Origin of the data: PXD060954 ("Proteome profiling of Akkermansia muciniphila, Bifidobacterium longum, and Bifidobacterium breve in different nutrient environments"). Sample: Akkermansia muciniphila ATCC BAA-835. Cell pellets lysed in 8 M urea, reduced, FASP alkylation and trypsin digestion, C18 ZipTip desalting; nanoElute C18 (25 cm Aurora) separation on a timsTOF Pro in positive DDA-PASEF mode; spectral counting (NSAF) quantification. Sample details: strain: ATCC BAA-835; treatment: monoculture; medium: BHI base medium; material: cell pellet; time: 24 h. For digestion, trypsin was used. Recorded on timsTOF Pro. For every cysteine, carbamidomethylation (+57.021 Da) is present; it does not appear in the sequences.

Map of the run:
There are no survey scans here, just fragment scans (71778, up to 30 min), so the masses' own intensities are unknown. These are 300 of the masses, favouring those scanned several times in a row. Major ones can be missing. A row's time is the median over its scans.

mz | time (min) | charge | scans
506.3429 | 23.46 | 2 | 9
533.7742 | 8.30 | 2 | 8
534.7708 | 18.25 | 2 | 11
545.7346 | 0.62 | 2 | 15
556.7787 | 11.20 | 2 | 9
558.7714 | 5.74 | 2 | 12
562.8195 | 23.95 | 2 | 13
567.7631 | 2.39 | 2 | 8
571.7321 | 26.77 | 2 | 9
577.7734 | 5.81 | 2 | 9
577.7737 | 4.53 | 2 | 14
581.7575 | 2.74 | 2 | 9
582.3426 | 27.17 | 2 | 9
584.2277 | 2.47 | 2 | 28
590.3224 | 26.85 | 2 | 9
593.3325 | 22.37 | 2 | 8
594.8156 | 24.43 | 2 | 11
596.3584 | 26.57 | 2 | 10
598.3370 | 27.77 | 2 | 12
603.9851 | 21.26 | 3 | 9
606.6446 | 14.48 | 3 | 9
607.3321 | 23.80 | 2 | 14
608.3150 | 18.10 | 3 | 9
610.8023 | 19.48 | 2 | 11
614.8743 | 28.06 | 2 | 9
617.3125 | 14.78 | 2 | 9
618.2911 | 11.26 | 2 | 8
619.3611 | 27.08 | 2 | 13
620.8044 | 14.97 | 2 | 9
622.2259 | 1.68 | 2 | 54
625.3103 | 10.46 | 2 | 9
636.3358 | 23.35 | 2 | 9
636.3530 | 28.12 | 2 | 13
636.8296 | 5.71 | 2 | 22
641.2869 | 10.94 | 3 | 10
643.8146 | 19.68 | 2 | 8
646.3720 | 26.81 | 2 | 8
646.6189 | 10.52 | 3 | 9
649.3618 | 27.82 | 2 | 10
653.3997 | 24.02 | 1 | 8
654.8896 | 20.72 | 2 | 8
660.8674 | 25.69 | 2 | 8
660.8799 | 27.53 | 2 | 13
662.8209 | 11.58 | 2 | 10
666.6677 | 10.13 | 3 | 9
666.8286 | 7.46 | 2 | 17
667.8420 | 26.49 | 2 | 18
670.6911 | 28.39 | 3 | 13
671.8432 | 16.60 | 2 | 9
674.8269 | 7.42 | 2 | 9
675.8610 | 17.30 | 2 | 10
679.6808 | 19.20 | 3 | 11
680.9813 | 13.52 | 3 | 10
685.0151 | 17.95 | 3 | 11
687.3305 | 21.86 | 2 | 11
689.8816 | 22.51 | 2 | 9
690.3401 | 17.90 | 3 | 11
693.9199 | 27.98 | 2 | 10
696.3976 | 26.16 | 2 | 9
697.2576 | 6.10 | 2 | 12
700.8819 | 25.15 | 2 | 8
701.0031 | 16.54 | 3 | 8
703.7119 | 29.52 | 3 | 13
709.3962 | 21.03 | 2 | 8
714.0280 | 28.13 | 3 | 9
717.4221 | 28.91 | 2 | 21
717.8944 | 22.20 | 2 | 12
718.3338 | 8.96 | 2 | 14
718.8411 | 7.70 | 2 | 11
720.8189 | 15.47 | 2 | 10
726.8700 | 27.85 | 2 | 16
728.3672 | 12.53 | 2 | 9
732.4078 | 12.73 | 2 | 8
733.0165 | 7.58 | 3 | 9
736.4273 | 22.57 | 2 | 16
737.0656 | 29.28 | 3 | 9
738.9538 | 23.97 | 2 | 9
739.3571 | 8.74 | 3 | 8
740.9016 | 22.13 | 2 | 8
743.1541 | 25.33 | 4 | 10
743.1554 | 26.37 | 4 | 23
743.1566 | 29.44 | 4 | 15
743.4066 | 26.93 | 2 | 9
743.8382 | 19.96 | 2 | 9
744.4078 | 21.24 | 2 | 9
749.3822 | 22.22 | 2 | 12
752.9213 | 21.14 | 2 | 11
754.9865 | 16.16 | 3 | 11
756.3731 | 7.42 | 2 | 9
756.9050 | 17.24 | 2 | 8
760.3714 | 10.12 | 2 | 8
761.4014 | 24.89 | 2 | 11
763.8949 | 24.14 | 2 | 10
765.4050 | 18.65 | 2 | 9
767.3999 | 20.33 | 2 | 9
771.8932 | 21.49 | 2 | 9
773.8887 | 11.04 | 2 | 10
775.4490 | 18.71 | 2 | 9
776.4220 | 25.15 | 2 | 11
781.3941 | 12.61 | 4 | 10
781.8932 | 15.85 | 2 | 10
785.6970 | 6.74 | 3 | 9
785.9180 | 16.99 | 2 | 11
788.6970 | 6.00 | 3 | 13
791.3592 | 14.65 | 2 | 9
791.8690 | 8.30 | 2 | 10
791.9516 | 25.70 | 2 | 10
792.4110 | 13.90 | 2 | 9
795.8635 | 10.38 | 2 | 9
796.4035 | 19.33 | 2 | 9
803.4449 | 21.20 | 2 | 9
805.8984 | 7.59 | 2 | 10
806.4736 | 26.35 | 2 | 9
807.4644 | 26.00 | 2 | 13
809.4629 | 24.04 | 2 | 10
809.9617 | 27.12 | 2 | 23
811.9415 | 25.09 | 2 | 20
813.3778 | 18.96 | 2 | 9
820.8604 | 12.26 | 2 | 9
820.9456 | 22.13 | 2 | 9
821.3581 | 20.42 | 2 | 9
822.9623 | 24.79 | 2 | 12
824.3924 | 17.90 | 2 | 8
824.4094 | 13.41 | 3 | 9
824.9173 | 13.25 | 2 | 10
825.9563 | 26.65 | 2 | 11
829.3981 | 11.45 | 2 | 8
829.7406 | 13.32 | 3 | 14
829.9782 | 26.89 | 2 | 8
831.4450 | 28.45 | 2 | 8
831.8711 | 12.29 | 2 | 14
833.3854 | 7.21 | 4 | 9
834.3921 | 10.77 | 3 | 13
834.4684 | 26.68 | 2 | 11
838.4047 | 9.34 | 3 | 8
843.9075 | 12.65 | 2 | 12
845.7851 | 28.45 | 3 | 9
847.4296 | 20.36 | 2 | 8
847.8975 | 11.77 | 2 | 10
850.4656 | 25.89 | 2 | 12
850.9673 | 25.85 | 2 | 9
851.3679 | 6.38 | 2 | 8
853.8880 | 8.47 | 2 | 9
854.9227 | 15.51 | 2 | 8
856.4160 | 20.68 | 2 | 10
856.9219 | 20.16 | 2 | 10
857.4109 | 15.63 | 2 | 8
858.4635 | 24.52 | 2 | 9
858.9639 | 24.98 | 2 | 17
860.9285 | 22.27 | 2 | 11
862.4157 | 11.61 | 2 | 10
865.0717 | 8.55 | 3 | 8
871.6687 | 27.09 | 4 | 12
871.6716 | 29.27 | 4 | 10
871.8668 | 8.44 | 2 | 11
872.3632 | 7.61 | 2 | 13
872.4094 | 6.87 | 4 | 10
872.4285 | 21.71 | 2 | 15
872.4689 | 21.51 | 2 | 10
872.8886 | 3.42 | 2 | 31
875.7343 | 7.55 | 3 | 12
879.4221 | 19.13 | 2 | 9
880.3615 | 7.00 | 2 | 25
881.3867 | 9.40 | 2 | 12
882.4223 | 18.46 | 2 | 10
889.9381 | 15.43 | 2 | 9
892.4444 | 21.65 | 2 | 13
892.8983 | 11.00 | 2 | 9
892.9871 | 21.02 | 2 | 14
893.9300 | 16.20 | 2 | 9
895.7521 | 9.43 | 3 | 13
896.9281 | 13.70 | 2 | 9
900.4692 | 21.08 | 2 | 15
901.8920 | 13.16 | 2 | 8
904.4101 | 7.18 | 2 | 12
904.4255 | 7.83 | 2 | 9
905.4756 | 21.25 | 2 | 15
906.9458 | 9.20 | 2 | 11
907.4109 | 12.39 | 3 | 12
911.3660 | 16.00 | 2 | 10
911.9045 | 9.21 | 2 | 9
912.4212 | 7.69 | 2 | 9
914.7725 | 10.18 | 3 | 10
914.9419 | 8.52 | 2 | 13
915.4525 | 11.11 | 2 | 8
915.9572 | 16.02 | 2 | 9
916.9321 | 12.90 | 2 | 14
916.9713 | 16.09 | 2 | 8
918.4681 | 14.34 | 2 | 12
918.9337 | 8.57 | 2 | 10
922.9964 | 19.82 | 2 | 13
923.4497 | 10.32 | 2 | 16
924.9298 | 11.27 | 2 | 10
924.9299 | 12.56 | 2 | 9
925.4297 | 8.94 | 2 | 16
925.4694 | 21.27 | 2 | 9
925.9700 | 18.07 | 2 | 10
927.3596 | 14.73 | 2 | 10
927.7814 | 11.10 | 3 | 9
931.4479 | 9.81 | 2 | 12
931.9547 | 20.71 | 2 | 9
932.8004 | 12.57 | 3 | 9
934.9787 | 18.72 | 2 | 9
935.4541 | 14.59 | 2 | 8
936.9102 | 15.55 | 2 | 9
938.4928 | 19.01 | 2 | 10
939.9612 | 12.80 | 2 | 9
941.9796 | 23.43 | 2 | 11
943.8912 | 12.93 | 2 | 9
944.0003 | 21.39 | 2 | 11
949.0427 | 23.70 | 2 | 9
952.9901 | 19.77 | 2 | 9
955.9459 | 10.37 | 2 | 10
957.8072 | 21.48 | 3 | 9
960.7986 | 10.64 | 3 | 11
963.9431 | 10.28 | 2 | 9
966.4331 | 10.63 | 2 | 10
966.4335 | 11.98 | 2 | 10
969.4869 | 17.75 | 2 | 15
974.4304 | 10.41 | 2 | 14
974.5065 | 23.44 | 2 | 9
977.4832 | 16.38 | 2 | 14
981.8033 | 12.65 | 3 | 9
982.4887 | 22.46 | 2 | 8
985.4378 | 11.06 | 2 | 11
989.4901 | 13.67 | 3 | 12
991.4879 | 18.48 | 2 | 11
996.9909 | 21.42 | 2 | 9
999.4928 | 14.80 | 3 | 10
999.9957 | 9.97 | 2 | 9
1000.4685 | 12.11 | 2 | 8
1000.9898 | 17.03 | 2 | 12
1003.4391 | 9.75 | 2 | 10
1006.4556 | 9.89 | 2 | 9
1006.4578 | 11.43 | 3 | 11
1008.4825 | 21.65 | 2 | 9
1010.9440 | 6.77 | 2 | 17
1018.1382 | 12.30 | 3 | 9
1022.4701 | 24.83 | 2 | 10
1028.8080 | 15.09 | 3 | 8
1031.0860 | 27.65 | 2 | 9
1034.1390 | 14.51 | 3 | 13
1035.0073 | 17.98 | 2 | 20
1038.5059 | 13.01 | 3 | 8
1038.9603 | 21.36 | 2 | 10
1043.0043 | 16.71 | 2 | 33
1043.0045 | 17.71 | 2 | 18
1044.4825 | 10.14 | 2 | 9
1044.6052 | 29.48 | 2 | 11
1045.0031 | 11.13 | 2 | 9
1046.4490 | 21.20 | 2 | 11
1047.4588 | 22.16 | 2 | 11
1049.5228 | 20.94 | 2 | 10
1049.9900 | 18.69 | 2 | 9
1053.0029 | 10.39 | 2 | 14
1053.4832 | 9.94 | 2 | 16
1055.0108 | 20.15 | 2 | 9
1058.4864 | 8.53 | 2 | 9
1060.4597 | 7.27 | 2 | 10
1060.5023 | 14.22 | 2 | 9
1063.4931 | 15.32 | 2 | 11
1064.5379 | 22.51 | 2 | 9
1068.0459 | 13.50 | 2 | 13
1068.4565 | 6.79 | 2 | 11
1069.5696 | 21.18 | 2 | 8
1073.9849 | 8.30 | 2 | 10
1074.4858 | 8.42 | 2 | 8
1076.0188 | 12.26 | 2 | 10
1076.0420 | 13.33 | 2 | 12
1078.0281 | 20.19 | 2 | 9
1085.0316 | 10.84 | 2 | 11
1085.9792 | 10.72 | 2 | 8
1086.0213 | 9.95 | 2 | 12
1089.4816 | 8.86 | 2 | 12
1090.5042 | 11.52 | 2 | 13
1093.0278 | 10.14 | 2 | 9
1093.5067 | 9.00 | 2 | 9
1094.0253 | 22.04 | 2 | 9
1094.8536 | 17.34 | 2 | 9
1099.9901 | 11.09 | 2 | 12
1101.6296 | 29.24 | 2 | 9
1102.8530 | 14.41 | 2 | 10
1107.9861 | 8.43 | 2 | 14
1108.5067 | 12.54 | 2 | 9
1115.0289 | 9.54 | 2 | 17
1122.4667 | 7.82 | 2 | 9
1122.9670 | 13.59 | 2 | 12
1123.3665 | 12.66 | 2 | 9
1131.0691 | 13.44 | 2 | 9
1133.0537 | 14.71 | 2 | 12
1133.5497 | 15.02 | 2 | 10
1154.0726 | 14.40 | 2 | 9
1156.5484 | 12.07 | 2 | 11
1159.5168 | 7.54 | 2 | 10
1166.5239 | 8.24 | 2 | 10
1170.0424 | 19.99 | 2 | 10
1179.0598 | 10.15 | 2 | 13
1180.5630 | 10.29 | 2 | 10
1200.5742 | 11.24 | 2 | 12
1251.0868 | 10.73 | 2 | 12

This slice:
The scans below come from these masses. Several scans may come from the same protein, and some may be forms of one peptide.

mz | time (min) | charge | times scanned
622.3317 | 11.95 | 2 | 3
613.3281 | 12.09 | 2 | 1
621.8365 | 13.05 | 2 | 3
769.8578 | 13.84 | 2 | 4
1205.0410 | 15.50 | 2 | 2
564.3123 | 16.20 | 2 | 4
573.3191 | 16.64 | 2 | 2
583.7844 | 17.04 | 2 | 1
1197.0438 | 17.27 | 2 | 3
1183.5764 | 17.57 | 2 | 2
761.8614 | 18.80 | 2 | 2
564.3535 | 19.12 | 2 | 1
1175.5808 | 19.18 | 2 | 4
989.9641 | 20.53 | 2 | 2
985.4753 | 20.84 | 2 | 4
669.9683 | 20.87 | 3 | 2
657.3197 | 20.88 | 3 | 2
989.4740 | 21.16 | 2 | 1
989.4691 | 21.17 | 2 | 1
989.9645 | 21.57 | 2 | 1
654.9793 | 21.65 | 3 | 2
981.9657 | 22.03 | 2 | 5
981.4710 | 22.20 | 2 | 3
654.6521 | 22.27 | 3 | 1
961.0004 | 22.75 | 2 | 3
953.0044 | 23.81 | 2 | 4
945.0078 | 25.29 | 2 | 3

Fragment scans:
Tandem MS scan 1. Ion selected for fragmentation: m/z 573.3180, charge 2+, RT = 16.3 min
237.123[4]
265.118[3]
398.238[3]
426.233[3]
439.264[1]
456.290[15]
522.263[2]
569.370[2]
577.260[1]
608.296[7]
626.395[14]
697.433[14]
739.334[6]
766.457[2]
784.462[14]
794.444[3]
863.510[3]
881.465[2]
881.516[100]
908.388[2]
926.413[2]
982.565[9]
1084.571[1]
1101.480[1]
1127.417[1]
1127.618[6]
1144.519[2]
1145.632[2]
Candidate peptides: {"YTPSAGLPALR": "99%"}
From: Aminotransferase (Amuc_1589, B2ULM2)
Peak annotations:
- y9, 881.516
- y4, 456.290
- y8, 784.462
- y7, 697.433
- y6, 626.395
- y10, 982.565
- a2, 237.123
- int(PSAGL), 426.233
- y9-H2O, 863.510
- b2, 265.118
- y5, 569.370
- precursor, 1145.632
- y8-H2O, 766.457
- y4-NH3, 439.264
- b6, 577.260

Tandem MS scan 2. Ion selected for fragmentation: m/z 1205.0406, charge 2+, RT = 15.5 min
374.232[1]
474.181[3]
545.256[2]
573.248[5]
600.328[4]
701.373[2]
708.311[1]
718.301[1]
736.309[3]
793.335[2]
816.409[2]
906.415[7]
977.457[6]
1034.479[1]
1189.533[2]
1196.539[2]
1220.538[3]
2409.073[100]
Candidate peptides: {"ASGEEVYGLAGGEPEM[Oxidation]DTPENIK": "99%"}
From: Aminotransferase (Amuc_1589, B2ULM2)
Peak annotations:
- precursor, 2409.073
- b9, 906.415
- b10, 977.457
- b6, 573.248
- y5, 600.328
- b7, 736.309
- b5, 474.181
- b13, 1220.538
- y10, 1189.533
- b8, 793.335
- precursor-NH3(2+), 1196.539
- y6, 701.373
- y7, 816.409
- a6, 545.256
- b11, 1034.479
- y13-NH3(2+), 708.311
- b7-H2O, 718.301

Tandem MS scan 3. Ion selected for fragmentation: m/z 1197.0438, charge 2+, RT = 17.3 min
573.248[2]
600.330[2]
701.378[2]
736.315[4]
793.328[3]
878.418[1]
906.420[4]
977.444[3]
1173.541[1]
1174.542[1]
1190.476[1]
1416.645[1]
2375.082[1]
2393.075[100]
Compared with scan 2, the neutral mass is about 15.99 Da lighter. Shared peaks include scan 2's b6, b7, b8, b9, b10, y5 and y6. Shifted by that mass: that scan's y10 to 1173.541.
Candidate peptides: {"ASGEEVYGLAGGEPEMDTPENIK": "90%"}
From: Aminotransferase (Amuc_1589, B2ULM2)
Peak annotations:
- precursor, 2393.075
- b7, 736.315
- b9, 906.420
- b8, 793.328
- b10, 977.444
- b6, 573.248
- y6, 701.378
- y5, 600.330
- y10 isotope, 1174.542
- y10, 1173.541
- y13, 1416.645
- a9, 878.418

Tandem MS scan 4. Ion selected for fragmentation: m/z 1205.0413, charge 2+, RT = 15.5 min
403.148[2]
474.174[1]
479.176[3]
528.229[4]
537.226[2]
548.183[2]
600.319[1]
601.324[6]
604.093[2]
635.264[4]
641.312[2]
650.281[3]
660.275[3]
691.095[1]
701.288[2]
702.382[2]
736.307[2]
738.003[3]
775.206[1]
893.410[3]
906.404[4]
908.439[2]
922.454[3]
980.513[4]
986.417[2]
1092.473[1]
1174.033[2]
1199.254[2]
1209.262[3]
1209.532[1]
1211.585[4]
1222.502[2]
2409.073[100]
Same precursor as scan 2 and at about the same time. The peaks in common include that scan's b5, b7 and b9.
Candidate peptides: {"ASGEEVYGLAGGEPEM[Oxidation]DTPENIK": "60%"}
From: Aminotransferase (Amuc_1589, B2ULM2), if the peptide is right
Peak annotations:
- precursor, 2409.073
- b9, 906.404
- b7, 736.307
- b5, 474.174
- y9, 1092.473

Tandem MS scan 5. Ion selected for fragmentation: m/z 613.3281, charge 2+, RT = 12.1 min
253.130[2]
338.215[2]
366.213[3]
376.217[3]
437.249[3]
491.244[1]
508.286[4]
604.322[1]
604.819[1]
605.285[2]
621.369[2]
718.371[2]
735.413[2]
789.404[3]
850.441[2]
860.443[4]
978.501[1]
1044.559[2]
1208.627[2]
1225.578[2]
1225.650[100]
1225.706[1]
Candidate peptides: {"[Gln->pyro-Glu]-QAAIAALNNGATK": "60%"}
From: Aminotransferase (Amuc_1589, B2ULM2), if the peptide is right
Peak annotations:
- precursor, 1225.650
- y4, 376.217
- b9, 850.441
- precursor-NH3(2+), 604.819
- b11, 978.501
- precursor-H2O(2+), 604.322

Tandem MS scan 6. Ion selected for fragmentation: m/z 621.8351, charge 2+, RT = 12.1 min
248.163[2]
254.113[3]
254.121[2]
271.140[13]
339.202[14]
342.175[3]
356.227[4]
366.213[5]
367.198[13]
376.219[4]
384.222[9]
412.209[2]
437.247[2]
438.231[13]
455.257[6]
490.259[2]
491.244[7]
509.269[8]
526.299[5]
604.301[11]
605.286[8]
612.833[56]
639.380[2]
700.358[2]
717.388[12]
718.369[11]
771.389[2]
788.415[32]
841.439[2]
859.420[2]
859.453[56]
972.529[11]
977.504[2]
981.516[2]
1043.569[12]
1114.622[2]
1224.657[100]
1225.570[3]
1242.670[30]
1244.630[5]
Candidate peptides: {"QAAIAALNNGATK": "90%"}
From: Aminotransferase (Amuc_1589, B2ULM2)
Peak annotations:
- y9, 859.453
- precursor-H2O(2+), 612.833
- y8, 788.415
- precursor, 1242.670
- b5-NH3, 438.231
- b3, 271.140
- b4-NH3, 367.198
- y7, 717.388
- y11, 1043.569
- y6, 604.301
- y10, 972.529
- b4, 384.222
- b6-NH3, 509.269
- b5, 455.257
- b4-H2O, 366.213
- b6, 526.299
- a4, 356.227
- y4, 376.219
- int(LNN), 342.175
- b3-NH3, 254.113
- y5, 490.259
- y9-H2O, 841.439
- y8-NH3, 771.389
- y12, 1114.622
- y2, 248.163
- b11-H2O, 977.504
- b5-H2O, 437.247
- b7, 639.380
- y7-NH3, 700.358

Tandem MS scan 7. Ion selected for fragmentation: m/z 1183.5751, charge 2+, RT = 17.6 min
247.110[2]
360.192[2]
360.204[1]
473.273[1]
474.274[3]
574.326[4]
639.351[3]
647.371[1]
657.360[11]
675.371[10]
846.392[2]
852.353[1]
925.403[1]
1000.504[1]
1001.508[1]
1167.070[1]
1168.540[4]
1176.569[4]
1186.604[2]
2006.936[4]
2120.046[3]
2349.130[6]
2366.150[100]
Candidate peptides: {"M[Oxidation]VILTTPNNPTGSVYSEEELR": "90%"}
From: Aminotransferase (Amuc_1589, B2ULM2)
Peak annotations:
- precursor, 2366.150
- b6-H2O, 657.360
- b6, 675.371
- b5, 574.326
- y10, 1168.540
- y18, 2006.936
- y19, 2120.046
- y15(2+), 846.392
- b3, 360.192
- b2, 247.110
- b9 isotope, 1001.508
- a6, 647.371
- b4, 473.273
- b9, 1000.504

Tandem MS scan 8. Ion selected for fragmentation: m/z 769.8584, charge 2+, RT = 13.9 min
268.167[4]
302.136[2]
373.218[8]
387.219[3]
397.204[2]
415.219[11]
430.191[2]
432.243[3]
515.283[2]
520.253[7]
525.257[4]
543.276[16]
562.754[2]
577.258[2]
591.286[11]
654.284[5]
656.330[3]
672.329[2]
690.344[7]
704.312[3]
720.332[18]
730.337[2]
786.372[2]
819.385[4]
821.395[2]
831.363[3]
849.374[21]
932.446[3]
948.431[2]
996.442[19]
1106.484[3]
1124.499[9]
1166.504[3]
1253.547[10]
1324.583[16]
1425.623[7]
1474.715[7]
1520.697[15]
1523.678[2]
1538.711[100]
Candidate peptides: {"LTAEQFEEAM[Oxidation]TPR": "99%"}
From: Aminotransferase (Amuc_1589, B2ULM2)
Peak annotations:
- precursor, 1538.711
- y7, 849.374
- y8, 996.442
- y6, 720.332
- b5, 543.276
- y11, 1324.583
- y5, 591.286
- b4, 415.219
- y10, 1253.547
- y9, 1124.499
- y3, 373.218
- y12, 1425.623
- y4, 520.253
- b6, 690.344
- y11-NH3(2+), 654.284
- b7, 819.385
- b3-H2O, 268.167
- a4, 387.219
- y8-CH4SO, 932.446
- y9-H2O, 1106.484
- y12-H2O(2+), 704.312
- y6-CH4SO, 656.330
- b10, 1166.504
- y7-H2O, 831.363
- b4-H2O, 397.204
- b8, 948.431
- int(TAE), 302.136
- y9(2+), 562.754
- b6-H2O, 672.329
- a5, 515.283
- int(TAEQ), 430.191

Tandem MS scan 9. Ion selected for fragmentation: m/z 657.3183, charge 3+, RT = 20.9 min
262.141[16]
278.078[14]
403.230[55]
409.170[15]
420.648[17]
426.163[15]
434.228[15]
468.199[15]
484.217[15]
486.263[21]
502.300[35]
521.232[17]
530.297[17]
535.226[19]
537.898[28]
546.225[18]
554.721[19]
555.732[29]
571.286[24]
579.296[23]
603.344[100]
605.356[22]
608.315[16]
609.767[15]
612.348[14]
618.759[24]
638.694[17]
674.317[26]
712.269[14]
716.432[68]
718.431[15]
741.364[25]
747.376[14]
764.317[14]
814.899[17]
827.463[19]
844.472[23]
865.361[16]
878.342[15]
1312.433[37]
Candidate peptides: {"ENNLEYDFTQITVGAGAK": "90%"}
From: Aminotransferase (Amuc_1589, B2ULM2)
Peak annotations:
- y7, 603.344
- y8, 716.432
- y5, 403.230
- y6, 502.300
- y14-H2O(2+), 741.364
- y9, 844.472
- y9-NH3, 827.463
- int(YDF), 426.163
- b7, 878.342

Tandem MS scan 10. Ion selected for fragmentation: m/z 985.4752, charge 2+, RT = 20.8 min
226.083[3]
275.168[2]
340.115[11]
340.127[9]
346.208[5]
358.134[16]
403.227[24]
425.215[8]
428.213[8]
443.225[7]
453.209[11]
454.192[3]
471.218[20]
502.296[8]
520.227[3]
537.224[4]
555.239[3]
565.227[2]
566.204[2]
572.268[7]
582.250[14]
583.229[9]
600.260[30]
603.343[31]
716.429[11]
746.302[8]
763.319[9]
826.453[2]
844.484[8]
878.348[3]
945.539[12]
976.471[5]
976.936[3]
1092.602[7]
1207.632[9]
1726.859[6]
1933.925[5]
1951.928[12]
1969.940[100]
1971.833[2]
The same neutral mass as scan 9, at another charge and at about the same time. Recurring here: that scan's b7, y5, y6, y7, y8 and y9.
Candidate peptides: {"ENNLEYDFTQITVGAGAK": "99%"}
From: Aminotransferase (Amuc_1589, B2ULM2)
Peak annotations:
- precursor, 1969.940
- y7, 603.343
- b5, 600.260
- y5, 403.227
- b4, 471.218
- b3, 358.134
- b5-H2O, 582.250
- y10, 945.539
- y8, 716.429
- b4-H2O, 453.209
- b6, 763.319
- b3-H2O, 340.127
- y12, 1207.632
- b5-NH3, 583.229
- y6, 502.296
- y9, 844.484
- b6-NH3, 746.302
- y11, 1092.602
- a5, 572.268
- a4, 443.225
- y16, 1726.859
- precursor-H2O(2+), 976.471
- y4, 346.208
- b4-NH3, 454.192
- b7, 878.348
- b2-H2O, 226.083
- y3, 275.168

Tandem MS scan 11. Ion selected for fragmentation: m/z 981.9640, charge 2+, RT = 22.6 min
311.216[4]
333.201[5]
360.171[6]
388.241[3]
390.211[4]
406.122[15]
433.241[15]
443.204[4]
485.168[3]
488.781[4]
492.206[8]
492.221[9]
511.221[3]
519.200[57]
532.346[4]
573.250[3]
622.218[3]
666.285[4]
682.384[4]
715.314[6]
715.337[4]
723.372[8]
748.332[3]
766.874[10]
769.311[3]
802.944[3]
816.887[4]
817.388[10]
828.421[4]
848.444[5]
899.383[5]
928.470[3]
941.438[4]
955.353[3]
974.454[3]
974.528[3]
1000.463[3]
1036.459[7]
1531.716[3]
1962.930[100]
Candidate peptides: not identified

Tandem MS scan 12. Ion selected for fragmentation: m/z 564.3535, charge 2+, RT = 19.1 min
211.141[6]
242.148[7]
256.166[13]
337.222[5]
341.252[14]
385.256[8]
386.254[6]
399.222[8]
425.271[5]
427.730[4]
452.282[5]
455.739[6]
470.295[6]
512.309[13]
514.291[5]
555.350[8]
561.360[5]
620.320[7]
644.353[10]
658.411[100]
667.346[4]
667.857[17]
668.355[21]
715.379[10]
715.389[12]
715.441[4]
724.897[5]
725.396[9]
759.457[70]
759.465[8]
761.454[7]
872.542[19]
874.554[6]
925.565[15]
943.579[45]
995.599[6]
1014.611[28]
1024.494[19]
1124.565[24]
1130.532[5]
Candidate peptides: {"IAALTPSLTLK": "99%"}
From: Aminotransferase (Amuc_1589, B2ULM2)
Peak annotations:
- y6, 658.411
- y7, 759.457
- y9, 943.579
- y10, 1014.611
- y8, 872.542
- y9-H2O, 925.565
- int(PSLTL), 512.309
- b3, 256.166
- precursor-H2O(2+), 555.350
- int(LTPS), 399.222
- b5, 470.295
- y5, 561.360
- b5-H2O, 452.282

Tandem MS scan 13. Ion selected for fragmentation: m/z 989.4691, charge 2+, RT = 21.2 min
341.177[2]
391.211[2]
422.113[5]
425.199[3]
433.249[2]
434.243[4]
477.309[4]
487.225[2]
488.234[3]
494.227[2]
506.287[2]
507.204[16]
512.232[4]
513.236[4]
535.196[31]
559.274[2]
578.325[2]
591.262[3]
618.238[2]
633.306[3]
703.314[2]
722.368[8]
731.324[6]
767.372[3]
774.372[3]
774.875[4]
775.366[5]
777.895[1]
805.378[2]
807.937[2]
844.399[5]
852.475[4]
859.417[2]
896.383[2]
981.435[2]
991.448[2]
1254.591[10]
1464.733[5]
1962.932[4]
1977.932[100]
Candidate peptides: {"M[Oxidation]CGGIPVIVETTAENGWK": "90%"}
From: Aminotransferase (Amuc_1589, B2ULM2)
Peak annotations:
- precursor, 1977.932
- b5, 535.196
- a5, 507.204
- y13(2+), 722.368
- b4, 422.113
- b8, 844.399
- y4-NH3, 487.225
- y7, 805.378

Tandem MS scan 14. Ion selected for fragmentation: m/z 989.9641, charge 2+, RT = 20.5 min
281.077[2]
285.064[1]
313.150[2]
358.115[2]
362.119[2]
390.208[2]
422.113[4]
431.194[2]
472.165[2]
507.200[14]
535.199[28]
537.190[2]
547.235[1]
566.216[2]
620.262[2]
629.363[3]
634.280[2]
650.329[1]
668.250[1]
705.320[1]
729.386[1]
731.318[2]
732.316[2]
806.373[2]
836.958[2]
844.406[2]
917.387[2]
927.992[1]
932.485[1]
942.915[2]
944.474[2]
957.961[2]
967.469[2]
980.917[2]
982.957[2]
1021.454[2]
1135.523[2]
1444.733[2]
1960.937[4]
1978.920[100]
Relative to scan 13, the neutral mass is about 0.99 Da heavier. Shared peaks include that scan's b4, b5 and b8. Moved by the same mass: scan 13's y7 to 806.373.
Candidate peptides: {"M[Oxidation]CGGIPVIVETTAEN[Deamidated]GWK": "85%"}
From: Aminotransferase (Amuc_1589, B2ULM2)
Peak annotations:
- precursor, 1978.920
- b5, 535.199
- a5, 507.200
- b4, 422.113
- y13, 1444.733
- b8, 844.406
- y10, 1135.523
- y7, 806.373
- y5, 634.280
- precursor-CH4SO(2+), 957.961
- b4-CH4SO, 358.115
- b7, 731.318
- y3, 390.208
- y6, 705.320

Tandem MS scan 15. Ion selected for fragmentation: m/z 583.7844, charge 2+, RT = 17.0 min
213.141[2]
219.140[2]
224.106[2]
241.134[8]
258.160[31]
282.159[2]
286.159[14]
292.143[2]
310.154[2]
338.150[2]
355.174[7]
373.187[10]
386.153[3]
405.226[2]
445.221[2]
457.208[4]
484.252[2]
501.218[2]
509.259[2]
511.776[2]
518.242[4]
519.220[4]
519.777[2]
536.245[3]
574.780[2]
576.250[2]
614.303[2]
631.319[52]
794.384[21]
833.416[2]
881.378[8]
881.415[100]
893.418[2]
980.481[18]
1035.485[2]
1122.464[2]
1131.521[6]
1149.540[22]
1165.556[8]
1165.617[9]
Candidate peptides: {"WVSYPEMVR": "99%"}
From: Aminotransferase (Amuc_1589, B2ULM2)
Peak annotations:
- y7, 881.415
- y5, 631.319
- a2, 258.160
- y6, 794.384
- y8, 980.481
- b3, 373.187
- b3-H2O, 355.174
- b4-H2O, 518.242
- int(PEMV), 457.208
- b4, 536.245
- precursor-H2O(2+), 574.780
- y3, 405.226

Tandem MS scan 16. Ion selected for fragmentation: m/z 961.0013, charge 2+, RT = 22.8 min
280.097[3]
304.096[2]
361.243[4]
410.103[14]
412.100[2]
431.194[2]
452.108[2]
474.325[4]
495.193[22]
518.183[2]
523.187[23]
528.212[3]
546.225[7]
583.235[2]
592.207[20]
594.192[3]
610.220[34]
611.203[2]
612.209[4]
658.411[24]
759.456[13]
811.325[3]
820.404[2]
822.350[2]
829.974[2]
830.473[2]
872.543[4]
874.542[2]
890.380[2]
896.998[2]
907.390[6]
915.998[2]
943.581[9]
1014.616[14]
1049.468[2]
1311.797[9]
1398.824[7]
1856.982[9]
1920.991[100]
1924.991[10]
Relative to scan 12, this peptide measures about 793.30 Da heavier. Shared peaks include scan 12's y6, y7, y8, y9 and y10. Shifted by that mass: that scan's b3 to 1049.468 (b10 here).
Candidate peptides: {"M[Oxidation]DM[Oxidation]ISPSIAALTPSLTLK": "99%"}
From: Aminotransferase (Amuc_1589, B2ULM2)
Peak annotations:
- precursor, 1920.991
- b5, 610.220
- y6, 658.411
- b4, 523.187
- a4, 495.193
- b5-H2O, 592.207
- y10, 1014.616
- b3, 410.103
- y7, 759.456
- y9, 943.581
- y13, 1311.797
- b5-CH4SO, 546.225
- y14, 1398.824
- b8, 907.390
- y3, 361.243
- y8, 872.543
- y4, 474.325
- b10, 1049.468
- y16(2+) isotope, 830.473
- y16(2+), 829.974

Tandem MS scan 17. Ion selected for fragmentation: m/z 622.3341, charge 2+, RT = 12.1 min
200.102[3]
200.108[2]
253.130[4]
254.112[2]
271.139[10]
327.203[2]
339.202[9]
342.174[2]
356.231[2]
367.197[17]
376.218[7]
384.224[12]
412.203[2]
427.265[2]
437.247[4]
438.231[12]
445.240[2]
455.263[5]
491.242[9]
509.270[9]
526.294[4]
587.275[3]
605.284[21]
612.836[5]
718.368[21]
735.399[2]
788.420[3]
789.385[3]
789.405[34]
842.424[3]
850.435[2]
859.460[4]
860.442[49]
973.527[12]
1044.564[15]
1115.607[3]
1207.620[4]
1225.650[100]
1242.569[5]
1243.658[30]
Against scan 6, this peptide measures about 1.00 Da heavier. The peaks in common include scan 6's b3, b4, b5, b6 and y4. Shifted by that mass: that scan's y6 to 605.284, y7 to 718.368, y8 to 789.405, y9 to 860.442, y10 to 973.527.
Candidate peptides: {"QAAIAALNN[Deamidated]GATK": "99%"}
From: Aminotransferase (Amuc_1589, B2ULM2)
Peak annotations:
- y9, 860.442
- y8, 789.405
- precursor, 1243.658
- y7, 718.368
- y6, 605.284
- b4-NH3, 367.197
- y11, 1044.564
- b5-NH3, 438.231
- y10, 973.527
- b4, 384.224
- b3, 271.139
- y5, 491.242
- b6-NH3, 509.270
- y4, 376.218
- b5, 455.263
- b6, 526.294
- b5-H2O, 437.247
- b3-H2O, 253.130
- b2, 200.102
- y6-H2O, 587.275
- y9-H2O, 842.424
- y12, 1115.607
- a5, 427.265
- b9-H2O, 850.435
- b3-NH3, 254.112
- int(AAIA), 327.203

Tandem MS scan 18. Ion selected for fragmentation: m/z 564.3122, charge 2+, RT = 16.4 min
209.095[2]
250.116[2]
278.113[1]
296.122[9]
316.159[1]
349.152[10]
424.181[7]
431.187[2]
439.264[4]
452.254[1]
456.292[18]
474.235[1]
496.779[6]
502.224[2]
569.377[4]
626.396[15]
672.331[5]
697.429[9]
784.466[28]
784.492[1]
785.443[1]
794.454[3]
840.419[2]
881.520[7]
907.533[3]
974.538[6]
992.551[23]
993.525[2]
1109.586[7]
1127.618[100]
Relative to scan 1, the neutral mass is about 18.01 Da lighter. Recurring here: scan 1's y4, y5, y6, y7, y8 and y9.
Candidate peptides: {"YT[Dehydrated]PSAGLPALR": "85%"}
From: Aminotransferase (Amuc_1589, B2ULM2)
Peak annotations:
- precursor, 1127.618
- y8, 784.466
- y4, 456.292
- y6, 626.396
- y7, 697.429
- y9, 881.520
- b7, 672.331
- y4-NH3, 439.264
- y5, 569.377
- b9, 840.419
- b5, 502.224
- b4, 431.187
- a3, 316.159
- a5, 474.235

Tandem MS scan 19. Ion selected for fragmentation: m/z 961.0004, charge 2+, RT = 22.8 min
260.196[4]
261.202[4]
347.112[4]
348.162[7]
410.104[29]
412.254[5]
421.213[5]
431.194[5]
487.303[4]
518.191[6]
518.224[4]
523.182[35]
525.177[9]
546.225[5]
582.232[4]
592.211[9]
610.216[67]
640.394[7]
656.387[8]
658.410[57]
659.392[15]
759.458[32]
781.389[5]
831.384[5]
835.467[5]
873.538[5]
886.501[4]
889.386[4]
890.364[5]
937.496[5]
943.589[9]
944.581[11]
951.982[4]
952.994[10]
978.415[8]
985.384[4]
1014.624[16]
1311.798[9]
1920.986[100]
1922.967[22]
Same precursor as scan 16 and at about the same time. The peaks in common include scan 16's b3, b4, b5, y6, y7, y9, y10 and y13.
Candidate peptides: {"M[Oxidation]DM[Oxidation]ISPSIAALTPSLTLK": "90%"}
From: Aminotransferase (Amuc_1589, B2ULM2)
Peak annotations:
- precursor, 1920.986
- b5, 610.216
- y6, 658.410
- b4, 523.182
- y7, 759.458
- b3, 410.104
- y10, 1014.624
- b5-H2O, 592.211
- y13, 1311.798
- y9, 943.589
- b9, 978.415
- y13(2+), 656.387
- y6-H2O, 640.394
- y2, 260.196
- b8-H2O, 889.386
- precursor-H2O(2+), 951.982

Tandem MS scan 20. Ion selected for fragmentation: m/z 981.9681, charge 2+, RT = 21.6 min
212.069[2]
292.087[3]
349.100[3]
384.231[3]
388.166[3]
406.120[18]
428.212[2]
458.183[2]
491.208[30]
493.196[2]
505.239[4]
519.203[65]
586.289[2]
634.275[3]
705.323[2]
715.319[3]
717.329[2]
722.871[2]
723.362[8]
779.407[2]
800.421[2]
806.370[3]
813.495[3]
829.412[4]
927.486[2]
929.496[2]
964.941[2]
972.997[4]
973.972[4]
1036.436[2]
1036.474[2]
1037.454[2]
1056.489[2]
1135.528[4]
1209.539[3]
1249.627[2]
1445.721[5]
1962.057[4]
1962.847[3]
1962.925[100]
Compared with scan 14, the neutral mass is about 15.99 Da lighter. Shared peaks include that scan's y5, y6, y7 and y10. Shifted by that mass: scan 14's b4 to 406.120, b5 to 519.203, b7 to 715.319.
Candidate peptides: {"MCGGIPVIVETTAEN[Deamidated]GWK": "75%"}
From: Aminotransferase (Amuc_1589, B2ULM2), if the peptide is right
Peak annotations:
- precursor, 1962.925
- b5, 519.203
- a5, 491.208
- b4, 406.120
- y4, 505.239
- y10, 1135.528
- b7, 715.319
- int(CGGI), 388.166
- y5, 634.275
- y7, 806.370
- b3, 349.100
- y14(2+), 779.407
- y6, 705.323
- b9, 927.486
- y9, 1036.474
- y13(2+), 722.871

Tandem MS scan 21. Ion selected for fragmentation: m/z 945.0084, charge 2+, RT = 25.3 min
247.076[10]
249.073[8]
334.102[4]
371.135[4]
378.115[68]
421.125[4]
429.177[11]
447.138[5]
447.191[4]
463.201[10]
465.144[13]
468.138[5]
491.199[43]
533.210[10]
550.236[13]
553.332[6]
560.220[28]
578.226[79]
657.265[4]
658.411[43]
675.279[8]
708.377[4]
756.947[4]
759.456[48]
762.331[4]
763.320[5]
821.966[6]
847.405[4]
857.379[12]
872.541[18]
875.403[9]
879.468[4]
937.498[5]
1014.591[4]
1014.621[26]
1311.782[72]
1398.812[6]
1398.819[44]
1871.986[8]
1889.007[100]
Against scan 19, this peptide measures about 31.98 Da lighter. Shared peaks include scan 19's y6, y7, y10 and y13. Moved by the same mass: scan 19's b3 to 378.115, b4 to 491.199, b5 to 578.226.
Candidate peptides: {"MDMISPSIAALTPSLTLK": "99%"}
From: Aminotransferase (Amuc_1589, B2ULM2)
Peak annotations:
- precursor, 1889.007
- b5, 578.226
- y13, 1311.782
- b3, 378.115
- y7, 759.456
- y14, 1398.819
- b4, 491.199
- y6, 658.411
- b5-H2O, 560.220
- y10, 1014.621
- y8, 872.541
- a5, 550.236
- b8-H2O, 857.379
- b2, 247.076
- a4, 463.201
- b8, 875.403
- b6, 675.279
- int(PSIAAL), 553.332
- y16(2+), 821.966
- int(DMIS), 447.191
- b6-H2O, 657.265
- a8, 847.405
- b7, 762.331

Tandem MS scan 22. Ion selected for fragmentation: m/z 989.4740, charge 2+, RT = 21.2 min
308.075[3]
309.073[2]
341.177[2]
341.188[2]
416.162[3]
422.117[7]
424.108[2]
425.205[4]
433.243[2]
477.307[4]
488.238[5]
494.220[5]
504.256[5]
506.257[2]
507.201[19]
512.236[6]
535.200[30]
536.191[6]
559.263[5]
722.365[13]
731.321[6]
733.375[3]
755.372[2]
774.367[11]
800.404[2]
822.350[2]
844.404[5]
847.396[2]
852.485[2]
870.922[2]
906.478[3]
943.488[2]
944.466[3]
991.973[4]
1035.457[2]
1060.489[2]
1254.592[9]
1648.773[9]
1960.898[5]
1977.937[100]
The same precursor as scan 13 and at about the same time. The peaks in common include that scan's b4, b5 and b8.
Candidate peptides: {"M[Oxidation]CGGIPVIVETTAENGWK": "90%"}
From: Aminotransferase (Amuc_1589, B2ULM2)
Peak annotations:
- precursor, 1977.937
- b5, 535.200
- b4, 422.117
- b7, 731.321
- b8, 844.404
- y10-NH3(2+), 559.263
- y4, 504.256
- b2, 308.075
- b9, 943.488

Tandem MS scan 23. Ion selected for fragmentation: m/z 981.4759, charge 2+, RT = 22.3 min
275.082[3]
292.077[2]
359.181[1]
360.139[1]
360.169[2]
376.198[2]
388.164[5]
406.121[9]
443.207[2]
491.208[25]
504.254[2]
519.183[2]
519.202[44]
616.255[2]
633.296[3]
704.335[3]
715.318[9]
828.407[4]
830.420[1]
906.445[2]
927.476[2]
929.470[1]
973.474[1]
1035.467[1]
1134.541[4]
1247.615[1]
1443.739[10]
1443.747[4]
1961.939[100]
Against scan 13, this peptide measures about 15.99 Da lighter. Moved by the same mass: scan 13's b4 to 406.121, b5 to 519.202, b8 to 828.407.
Candidate peptides: {"MCGGIPVIVETTAENGWK": "99%"}
From: Aminotransferase (Amuc_1589, B2ULM2)
Peak annotations:
- precursor, 1961.939
- b5, 519.202
- a5, 491.208
- b4, 406.121
- b7, 715.318
- int(CGGI), 388.164
- b8, 828.407
- y13, 1443.747
- y10, 1134.541
- y5, 633.296
- y6, 704.335
- b2, 292.077
- b6, 616.255
- y4, 504.254
- b9, 927.476
- y11, 1247.615
- y9, 1035.467

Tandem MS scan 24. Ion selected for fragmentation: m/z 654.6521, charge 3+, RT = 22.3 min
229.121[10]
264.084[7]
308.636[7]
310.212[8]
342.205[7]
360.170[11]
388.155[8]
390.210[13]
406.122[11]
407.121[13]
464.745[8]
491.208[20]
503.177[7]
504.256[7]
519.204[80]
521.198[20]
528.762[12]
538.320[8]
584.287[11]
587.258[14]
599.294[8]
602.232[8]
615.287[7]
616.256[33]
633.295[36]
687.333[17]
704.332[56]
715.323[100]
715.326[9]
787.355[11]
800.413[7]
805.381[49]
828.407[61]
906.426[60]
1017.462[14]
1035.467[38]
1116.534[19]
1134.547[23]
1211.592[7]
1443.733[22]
The same neutral mass as scan 23, in a different charge state and at about the same time. Shared peaks include that scan's b7, b8, y4, y5, y6, y9, y10 and y13.
Candidate peptides: {"MCGGIPVIVETTAENGWK": "99%"}
From: Aminotransferase (Amuc_1589, B2ULM2)
Peak annotations:
- b5, 519.204
- b8, 828.407
- y8, 906.426
- y6, 704.332
- y7, 805.381
- y9, 1035.467
- y5, 633.295
- b6, 616.256
- y10, 1134.547
- y13, 1443.733
- a5, 491.208
- y10-H2O, 1116.534
- a7, 687.333
- y9-H2O, 1017.462
- y3, 390.210
- b4, 406.122
- b7, 715.326
- int(PVIVE), 538.320
- int(IPV), 310.212
- y5-H2O, 615.287
- a2, 264.084
- y5-NH3(2+), 308.636
- y4, 504.256
- a8, 800.413

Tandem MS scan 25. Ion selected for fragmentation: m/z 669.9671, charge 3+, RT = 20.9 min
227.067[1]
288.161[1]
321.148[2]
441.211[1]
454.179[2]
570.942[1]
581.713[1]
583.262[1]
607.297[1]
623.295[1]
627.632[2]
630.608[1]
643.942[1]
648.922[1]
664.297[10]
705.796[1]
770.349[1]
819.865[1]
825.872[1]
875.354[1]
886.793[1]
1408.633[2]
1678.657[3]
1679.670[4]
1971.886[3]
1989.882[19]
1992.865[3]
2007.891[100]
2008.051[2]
Candidate peptides: {"ENNLEYDFTQITVGAGAK + a calcium ion in place of two protons (+37.947 Da) (site open)": "40%"}
From: Aminotransferase (Amuc_1589, B2ULM2), if the peptide is right
Peak annotations:
- precursor, 2007.891
- precursor-NH3(3+), 664.297
- y13, 1408.633
- y12(2+), 623.295
- y15(2+), 825.872
- b2-NH3, 227.067

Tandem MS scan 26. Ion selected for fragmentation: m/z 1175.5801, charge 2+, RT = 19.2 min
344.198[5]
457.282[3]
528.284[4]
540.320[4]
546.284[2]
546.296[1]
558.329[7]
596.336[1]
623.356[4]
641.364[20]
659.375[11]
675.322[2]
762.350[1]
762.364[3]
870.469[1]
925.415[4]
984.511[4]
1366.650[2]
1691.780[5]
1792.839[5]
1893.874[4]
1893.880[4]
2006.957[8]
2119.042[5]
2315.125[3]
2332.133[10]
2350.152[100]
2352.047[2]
Against scan 7, the neutral mass is about 15.99 Da lighter. Shared peaks include that scan's y18. Moved by the same mass: that scan's b3 to 344.198, b4 to 457.282, b5 to 558.329, b6 to 659.375, b9 to 984.511.
Candidate peptides: {"MVILTTPNNPTGSVYSEEELR": "99%"}
From: Aminotransferase (Amuc_1589, B2ULM2)
Peak annotations:
- precursor, 2350.152
- b6-H2O, 641.364
- b6, 659.375
- y18, 2006.957
- b5, 558.329
- y15, 1691.780
- y16, 1792.839
- b3, 344.198
- y7, 925.415
- b5-H2O, 540.320
- b9, 984.511
- y17, 1893.880
- b4, 457.282
- y6, 762.364
- y4, 546.284
- y12, 1366.650
- y5, 675.322
- b8, 870.469

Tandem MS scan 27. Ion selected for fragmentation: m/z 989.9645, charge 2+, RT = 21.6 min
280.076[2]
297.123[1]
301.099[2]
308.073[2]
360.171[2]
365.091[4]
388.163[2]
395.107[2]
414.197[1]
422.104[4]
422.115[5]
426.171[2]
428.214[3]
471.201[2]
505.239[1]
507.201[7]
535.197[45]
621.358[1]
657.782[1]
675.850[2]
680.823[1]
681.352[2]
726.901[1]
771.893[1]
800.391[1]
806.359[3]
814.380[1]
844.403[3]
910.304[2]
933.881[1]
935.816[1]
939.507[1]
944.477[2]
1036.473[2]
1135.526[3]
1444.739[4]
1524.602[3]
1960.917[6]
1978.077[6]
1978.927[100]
Same precursor as scan 14. Recurring here: scan 14's b4, b5, b8, y7, y10 and y13.
Candidate peptides: {"M[Oxidation]CGGIPVIVETTAEN[Deamidated]GWK": "60%"}
From: Aminotransferase (Amuc_1589, B2ULM2), if the peptide is right
Peak annotations:
- precursor, 1978.927
- b5, 535.197
- a5, 507.201
- b4, 422.115
- b3, 365.091
- y13, 1444.739
- y10, 1135.526
- b8, 844.403
- y7, 806.359
- b2, 308.073
- b5-CH4SO, 471.201
- int(CGGI), 388.163
- a2, 280.076
- y4, 505.239

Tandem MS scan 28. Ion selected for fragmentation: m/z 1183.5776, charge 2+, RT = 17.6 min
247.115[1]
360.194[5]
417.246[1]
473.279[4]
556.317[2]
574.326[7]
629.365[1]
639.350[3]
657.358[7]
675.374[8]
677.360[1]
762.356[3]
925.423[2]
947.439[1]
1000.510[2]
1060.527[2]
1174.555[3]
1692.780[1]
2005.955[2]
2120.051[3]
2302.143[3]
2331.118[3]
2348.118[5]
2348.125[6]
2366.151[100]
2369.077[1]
The same precursor as scan 7 and at about the same time. The peaks in common include that scan's b3, b4, b5, b6, b9 and y19.
Candidate peptides: {"M[Oxidation]VILTTPNNPTGSVYSEEELR": "90%"}
From: Aminotransferase (Amuc_1589, B2ULM2)
Peak annotations:
- precursor, 2366.151
- b6, 675.374
- b5, 574.326
- b6-H2O, 657.358
- b3, 360.194
- b4, 473.279
- y6, 762.356
- y19, 2120.051
- y7, 925.423
- y19(2+), 1060.527
- b5-H2O, 556.317
- b9, 1000.510
- y3, 417.246
- y17(2+), 947.439

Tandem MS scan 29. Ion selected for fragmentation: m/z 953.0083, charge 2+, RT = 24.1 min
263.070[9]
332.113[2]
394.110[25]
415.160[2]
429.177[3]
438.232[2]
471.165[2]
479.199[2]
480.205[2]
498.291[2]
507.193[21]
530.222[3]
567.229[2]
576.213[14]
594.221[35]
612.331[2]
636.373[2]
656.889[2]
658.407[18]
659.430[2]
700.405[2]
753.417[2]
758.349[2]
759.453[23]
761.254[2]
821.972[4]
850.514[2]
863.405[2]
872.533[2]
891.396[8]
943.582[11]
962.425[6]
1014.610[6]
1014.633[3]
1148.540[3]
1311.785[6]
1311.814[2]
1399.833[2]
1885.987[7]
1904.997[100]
Against scan 19, this peptide measures about 15.98 Da lighter. The peaks in common include that scan's y6, y7, y9, y10 and y13. Moved by the same mass: that scan's b3 to 394.110, b4 to 507.193, b5 to 594.221, b9 to 962.425.
Candidate peptides: {"M[Oxidation]DMISPSIAALTPSLTLK": "99%"}
From: Aminotransferase (Amuc_1589, B2ULM2)
Peak annotations:
- precursor, 1904.997
- b5, 594.221
- b3, 394.110
- y7, 759.453
- b4, 507.193
- y6, 658.407
- b5-H2O, 576.213
- y9, 943.582
- b2, 263.070
- b8, 891.396
- y10, 1014.610
- y13, 1311.785
- b9, 962.425
- y16(2+), 821.972
- b5-CH4SO, 530.222
- y8, 872.533
- a4, 479.199

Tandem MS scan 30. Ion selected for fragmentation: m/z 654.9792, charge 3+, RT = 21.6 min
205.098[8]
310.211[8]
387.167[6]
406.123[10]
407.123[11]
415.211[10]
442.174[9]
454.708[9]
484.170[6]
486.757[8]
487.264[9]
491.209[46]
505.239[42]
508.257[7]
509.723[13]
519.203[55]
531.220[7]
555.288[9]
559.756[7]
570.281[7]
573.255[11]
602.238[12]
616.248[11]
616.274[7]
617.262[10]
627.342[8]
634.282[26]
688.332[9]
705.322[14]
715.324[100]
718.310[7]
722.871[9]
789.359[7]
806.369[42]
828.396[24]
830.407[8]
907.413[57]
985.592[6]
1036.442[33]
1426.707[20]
Against scan 23, the neutral mass is about 0.98 Da heavier. Shared peaks include scan 23's b4, b5, b6, b7 and b8. Moved by the same mass: scan 23's y4 to 505.239, y5 to 634.282, y6 to 705.322, y9 to 1036.442.
Candidate peptides: {"MCGGIPVIVETTAEN[Deamidated]GWK": "95%"}
From: Aminotransferase (Amuc_1589, B2ULM2)
Peak annotations:
- b7, 715.324
- y8, 907.413
- b5, 519.203
- a5, 491.209
- y4, 505.239
- y7, 806.369
- y9, 1036.442
- y5, 634.282
- b8, 828.396
- y13-H2O, 1426.707
- y6, 705.322
- y9-H2O(2+), 509.723
- b6, 616.248
- b4, 406.123
- y5-NH3, 617.262
- y13(2+), 722.871
- int(IPV), 310.211
- y10-NH3(2+), 559.756
- y5-H2O, 616.274

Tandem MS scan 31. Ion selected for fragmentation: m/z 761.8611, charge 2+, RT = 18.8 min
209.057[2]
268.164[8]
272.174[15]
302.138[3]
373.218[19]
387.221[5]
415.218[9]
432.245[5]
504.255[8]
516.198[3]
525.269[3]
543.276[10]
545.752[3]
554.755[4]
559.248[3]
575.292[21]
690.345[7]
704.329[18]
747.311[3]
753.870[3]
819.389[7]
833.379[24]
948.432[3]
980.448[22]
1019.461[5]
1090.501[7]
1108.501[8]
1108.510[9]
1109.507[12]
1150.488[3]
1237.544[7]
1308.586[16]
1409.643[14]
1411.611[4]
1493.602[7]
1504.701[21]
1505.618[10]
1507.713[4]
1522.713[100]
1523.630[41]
Compared with scan 8, the neutral mass is about 15.99 Da lighter. The peaks in common include scan 8's b4, b5, b6, b7, b8 and y3. Moved by the same mass: that scan's b10 to 1150.488, y4 to 504.255, y5 to 575.292, y6 to 704.329, y7 to 833.379.
Candidate peptides: {"LTAEQFEEAMTPR": "99%"}
From: Aminotransferase (Amuc_1589, B2ULM2)
Peak annotations:
- precursor, 1522.713
- y7, 833.379
- y8, 980.448
- y5, 575.292
- y3, 373.218
- y6, 704.329
- y11, 1308.586
- y2, 272.174
- y12, 1409.643
- y9 isotope, 1109.507
- b5, 543.276
- b4, 415.218
- y9, 1108.510
- y4, 504.255
- b3-H2O, 268.164
- y10, 1237.544
- b6, 690.345
- y9-H2O, 1090.501
- b7, 819.389
- a4, 387.221
- b9, 1019.461
- y9(2+), 554.755
- y9-H2O(2+), 545.752
- b10, 1150.488
- b8, 948.432
- b5-H2O, 525.269

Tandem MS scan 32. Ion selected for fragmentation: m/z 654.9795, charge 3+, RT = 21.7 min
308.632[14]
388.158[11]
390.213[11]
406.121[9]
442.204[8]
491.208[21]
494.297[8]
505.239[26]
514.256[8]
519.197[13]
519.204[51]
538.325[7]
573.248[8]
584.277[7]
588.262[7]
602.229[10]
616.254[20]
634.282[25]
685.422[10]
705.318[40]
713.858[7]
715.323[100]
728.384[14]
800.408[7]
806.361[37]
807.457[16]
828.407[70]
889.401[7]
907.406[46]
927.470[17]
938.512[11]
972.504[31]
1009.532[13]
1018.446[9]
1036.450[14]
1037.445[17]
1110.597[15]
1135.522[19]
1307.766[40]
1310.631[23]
Same precursor as scan 30 and at about the same time. Shared peaks include scan 30's b7, b8, y4, y5, y6, y7, y8 and y9.
Candidate peptides: {"MCGGIPVIVETTAEN[Deamidated]GWK": "98%"}
From: Aminotransferase (Amuc_1589, B2ULM2)
Peak annotations:
- b7, 715.323
- b8, 828.407
- b5, 519.204
- y8, 907.406
- y6, 705.318
- y7, 806.361
- y4, 505.239
- y5, 634.282
- a5, 491.208
- b6, 616.254
- y10, 1135.522
- b9, 927.470
- y9 isotope, 1037.445
- y9, 1036.450
- y3, 390.213
- y9-H2O, 1018.446
- b4, 406.121
- a8, 800.408
- int(PVIVE), 538.325
- a6, 588.262
- y8-H2O, 889.401
- y13-H2O(2+), 713.858

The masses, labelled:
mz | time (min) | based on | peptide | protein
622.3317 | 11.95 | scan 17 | QAAIAALNN[Deamidated]GATK | Aminotransferase (B2ULM2)
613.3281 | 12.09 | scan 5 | [Gln->pyro-Glu]-QAAIAALNNGATK (uncertain) | Aminotransferase (B2ULM2), if the peptide is right
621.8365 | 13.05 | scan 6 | QAAIAALNNGATK | Aminotransferase (B2ULM2)
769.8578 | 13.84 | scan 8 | LTAEQFEEAM[Oxidation]TPR | Aminotransferase (B2ULM2)
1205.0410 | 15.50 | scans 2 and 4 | ASGEEVYGLAGGEPEM[Oxidation]DTPENIK | Aminotransferase (B2ULM2)
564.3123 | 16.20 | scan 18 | YT[Dehydrated]PSAGLPALR | Aminotransferase (B2ULM2)
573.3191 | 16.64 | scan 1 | YTPSAGLPALR | Aminotransferase (B2ULM2)
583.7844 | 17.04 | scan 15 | WVSYPEMVR | Aminotransferase (B2ULM2)
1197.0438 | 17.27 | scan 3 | ASGEEVYGLAGGEPEMDTPENIK | Aminotransferase (B2ULM2)
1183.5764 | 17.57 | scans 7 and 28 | M[Oxidation]VILTTPNNPTGSVYSEEELR | Aminotransferase (B2ULM2)
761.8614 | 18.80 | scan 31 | LTAEQFEEAMTPR | Aminotransferase (B2ULM2)
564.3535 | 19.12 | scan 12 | IAALTPSLTLK | Aminotransferase (B2ULM2)
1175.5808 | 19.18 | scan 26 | MVILTTPNNPTGSVYSEEELR | Aminotransferase (B2ULM2)
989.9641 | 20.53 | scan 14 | M[Oxidation]CGGIPVIVETTAEN[Deamidated]GWK | Aminotransferase (B2ULM2)
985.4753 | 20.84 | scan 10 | ENNLEYDFTQITVGAGAK | Aminotransferase (B2ULM2)
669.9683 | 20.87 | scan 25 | ENNLEYDFTQITVGAGAK plus a calcium ion in place of two protons (+37.947 Da), site not determined (only a guess) | Aminotransferase (B2ULM2), if the peptide is right
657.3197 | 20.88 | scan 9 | ENNLEYDFTQITVGAGAK | Aminotransferase (B2ULM2)
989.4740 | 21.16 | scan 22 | M[Oxidation]CGGIPVIVETTAENGWK | Aminotransferase (B2ULM2)
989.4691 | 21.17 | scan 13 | M[Oxidation]CGGIPVIVETTAENGWK | Aminotransferase (B2ULM2)
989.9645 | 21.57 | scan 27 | M[Oxidation]CGGIPVIVETTAEN[Deamidated]GWK (uncertain) | Aminotransferase (B2ULM2), if the peptide is right
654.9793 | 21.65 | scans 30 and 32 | MCGGIPVIVETTAEN[Deamidated]GWK | Aminotransferase (B2ULM2)
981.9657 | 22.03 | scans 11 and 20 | MCGGIPVIVETTAEN[Deamidated]GWK (uncertain) | Aminotransferase (B2ULM2), if the peptide is right
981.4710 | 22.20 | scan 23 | MCGGIPVIVETTAENGWK | Aminotransferase (B2ULM2)
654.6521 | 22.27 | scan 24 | MCGGIPVIVETTAENGWK | Aminotransferase (B2ULM2)
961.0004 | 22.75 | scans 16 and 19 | M[Oxidation]DM[Oxidation]ISPSIAALTPSLTLK | Aminotransferase (B2ULM2)
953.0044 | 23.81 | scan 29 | M[Oxidation]DMISPSIAALTPSLTLK | Aminotransferase (B2ULM2)
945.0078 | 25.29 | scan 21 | MDMISPSIAALTPSLTLK | Aminotransferase (B2ULM2)

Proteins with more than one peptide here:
- Scans 1, 2, 3, 6, 7, 8, 9, 10, 12, 13, 14, 15, 16, 17, 18, 19, 21, 22, 23, 24, 26, 28, 29, 30, 31 and 32: 10 peptides of Aminotransferase (Amuc_1589, B2ULM2). These scans cover residues 1-18, 28-74, 84-101, 125-164 and 167-187 of its 388 residues. Scans 4, 5, 20, 25 and 27 may belong here too.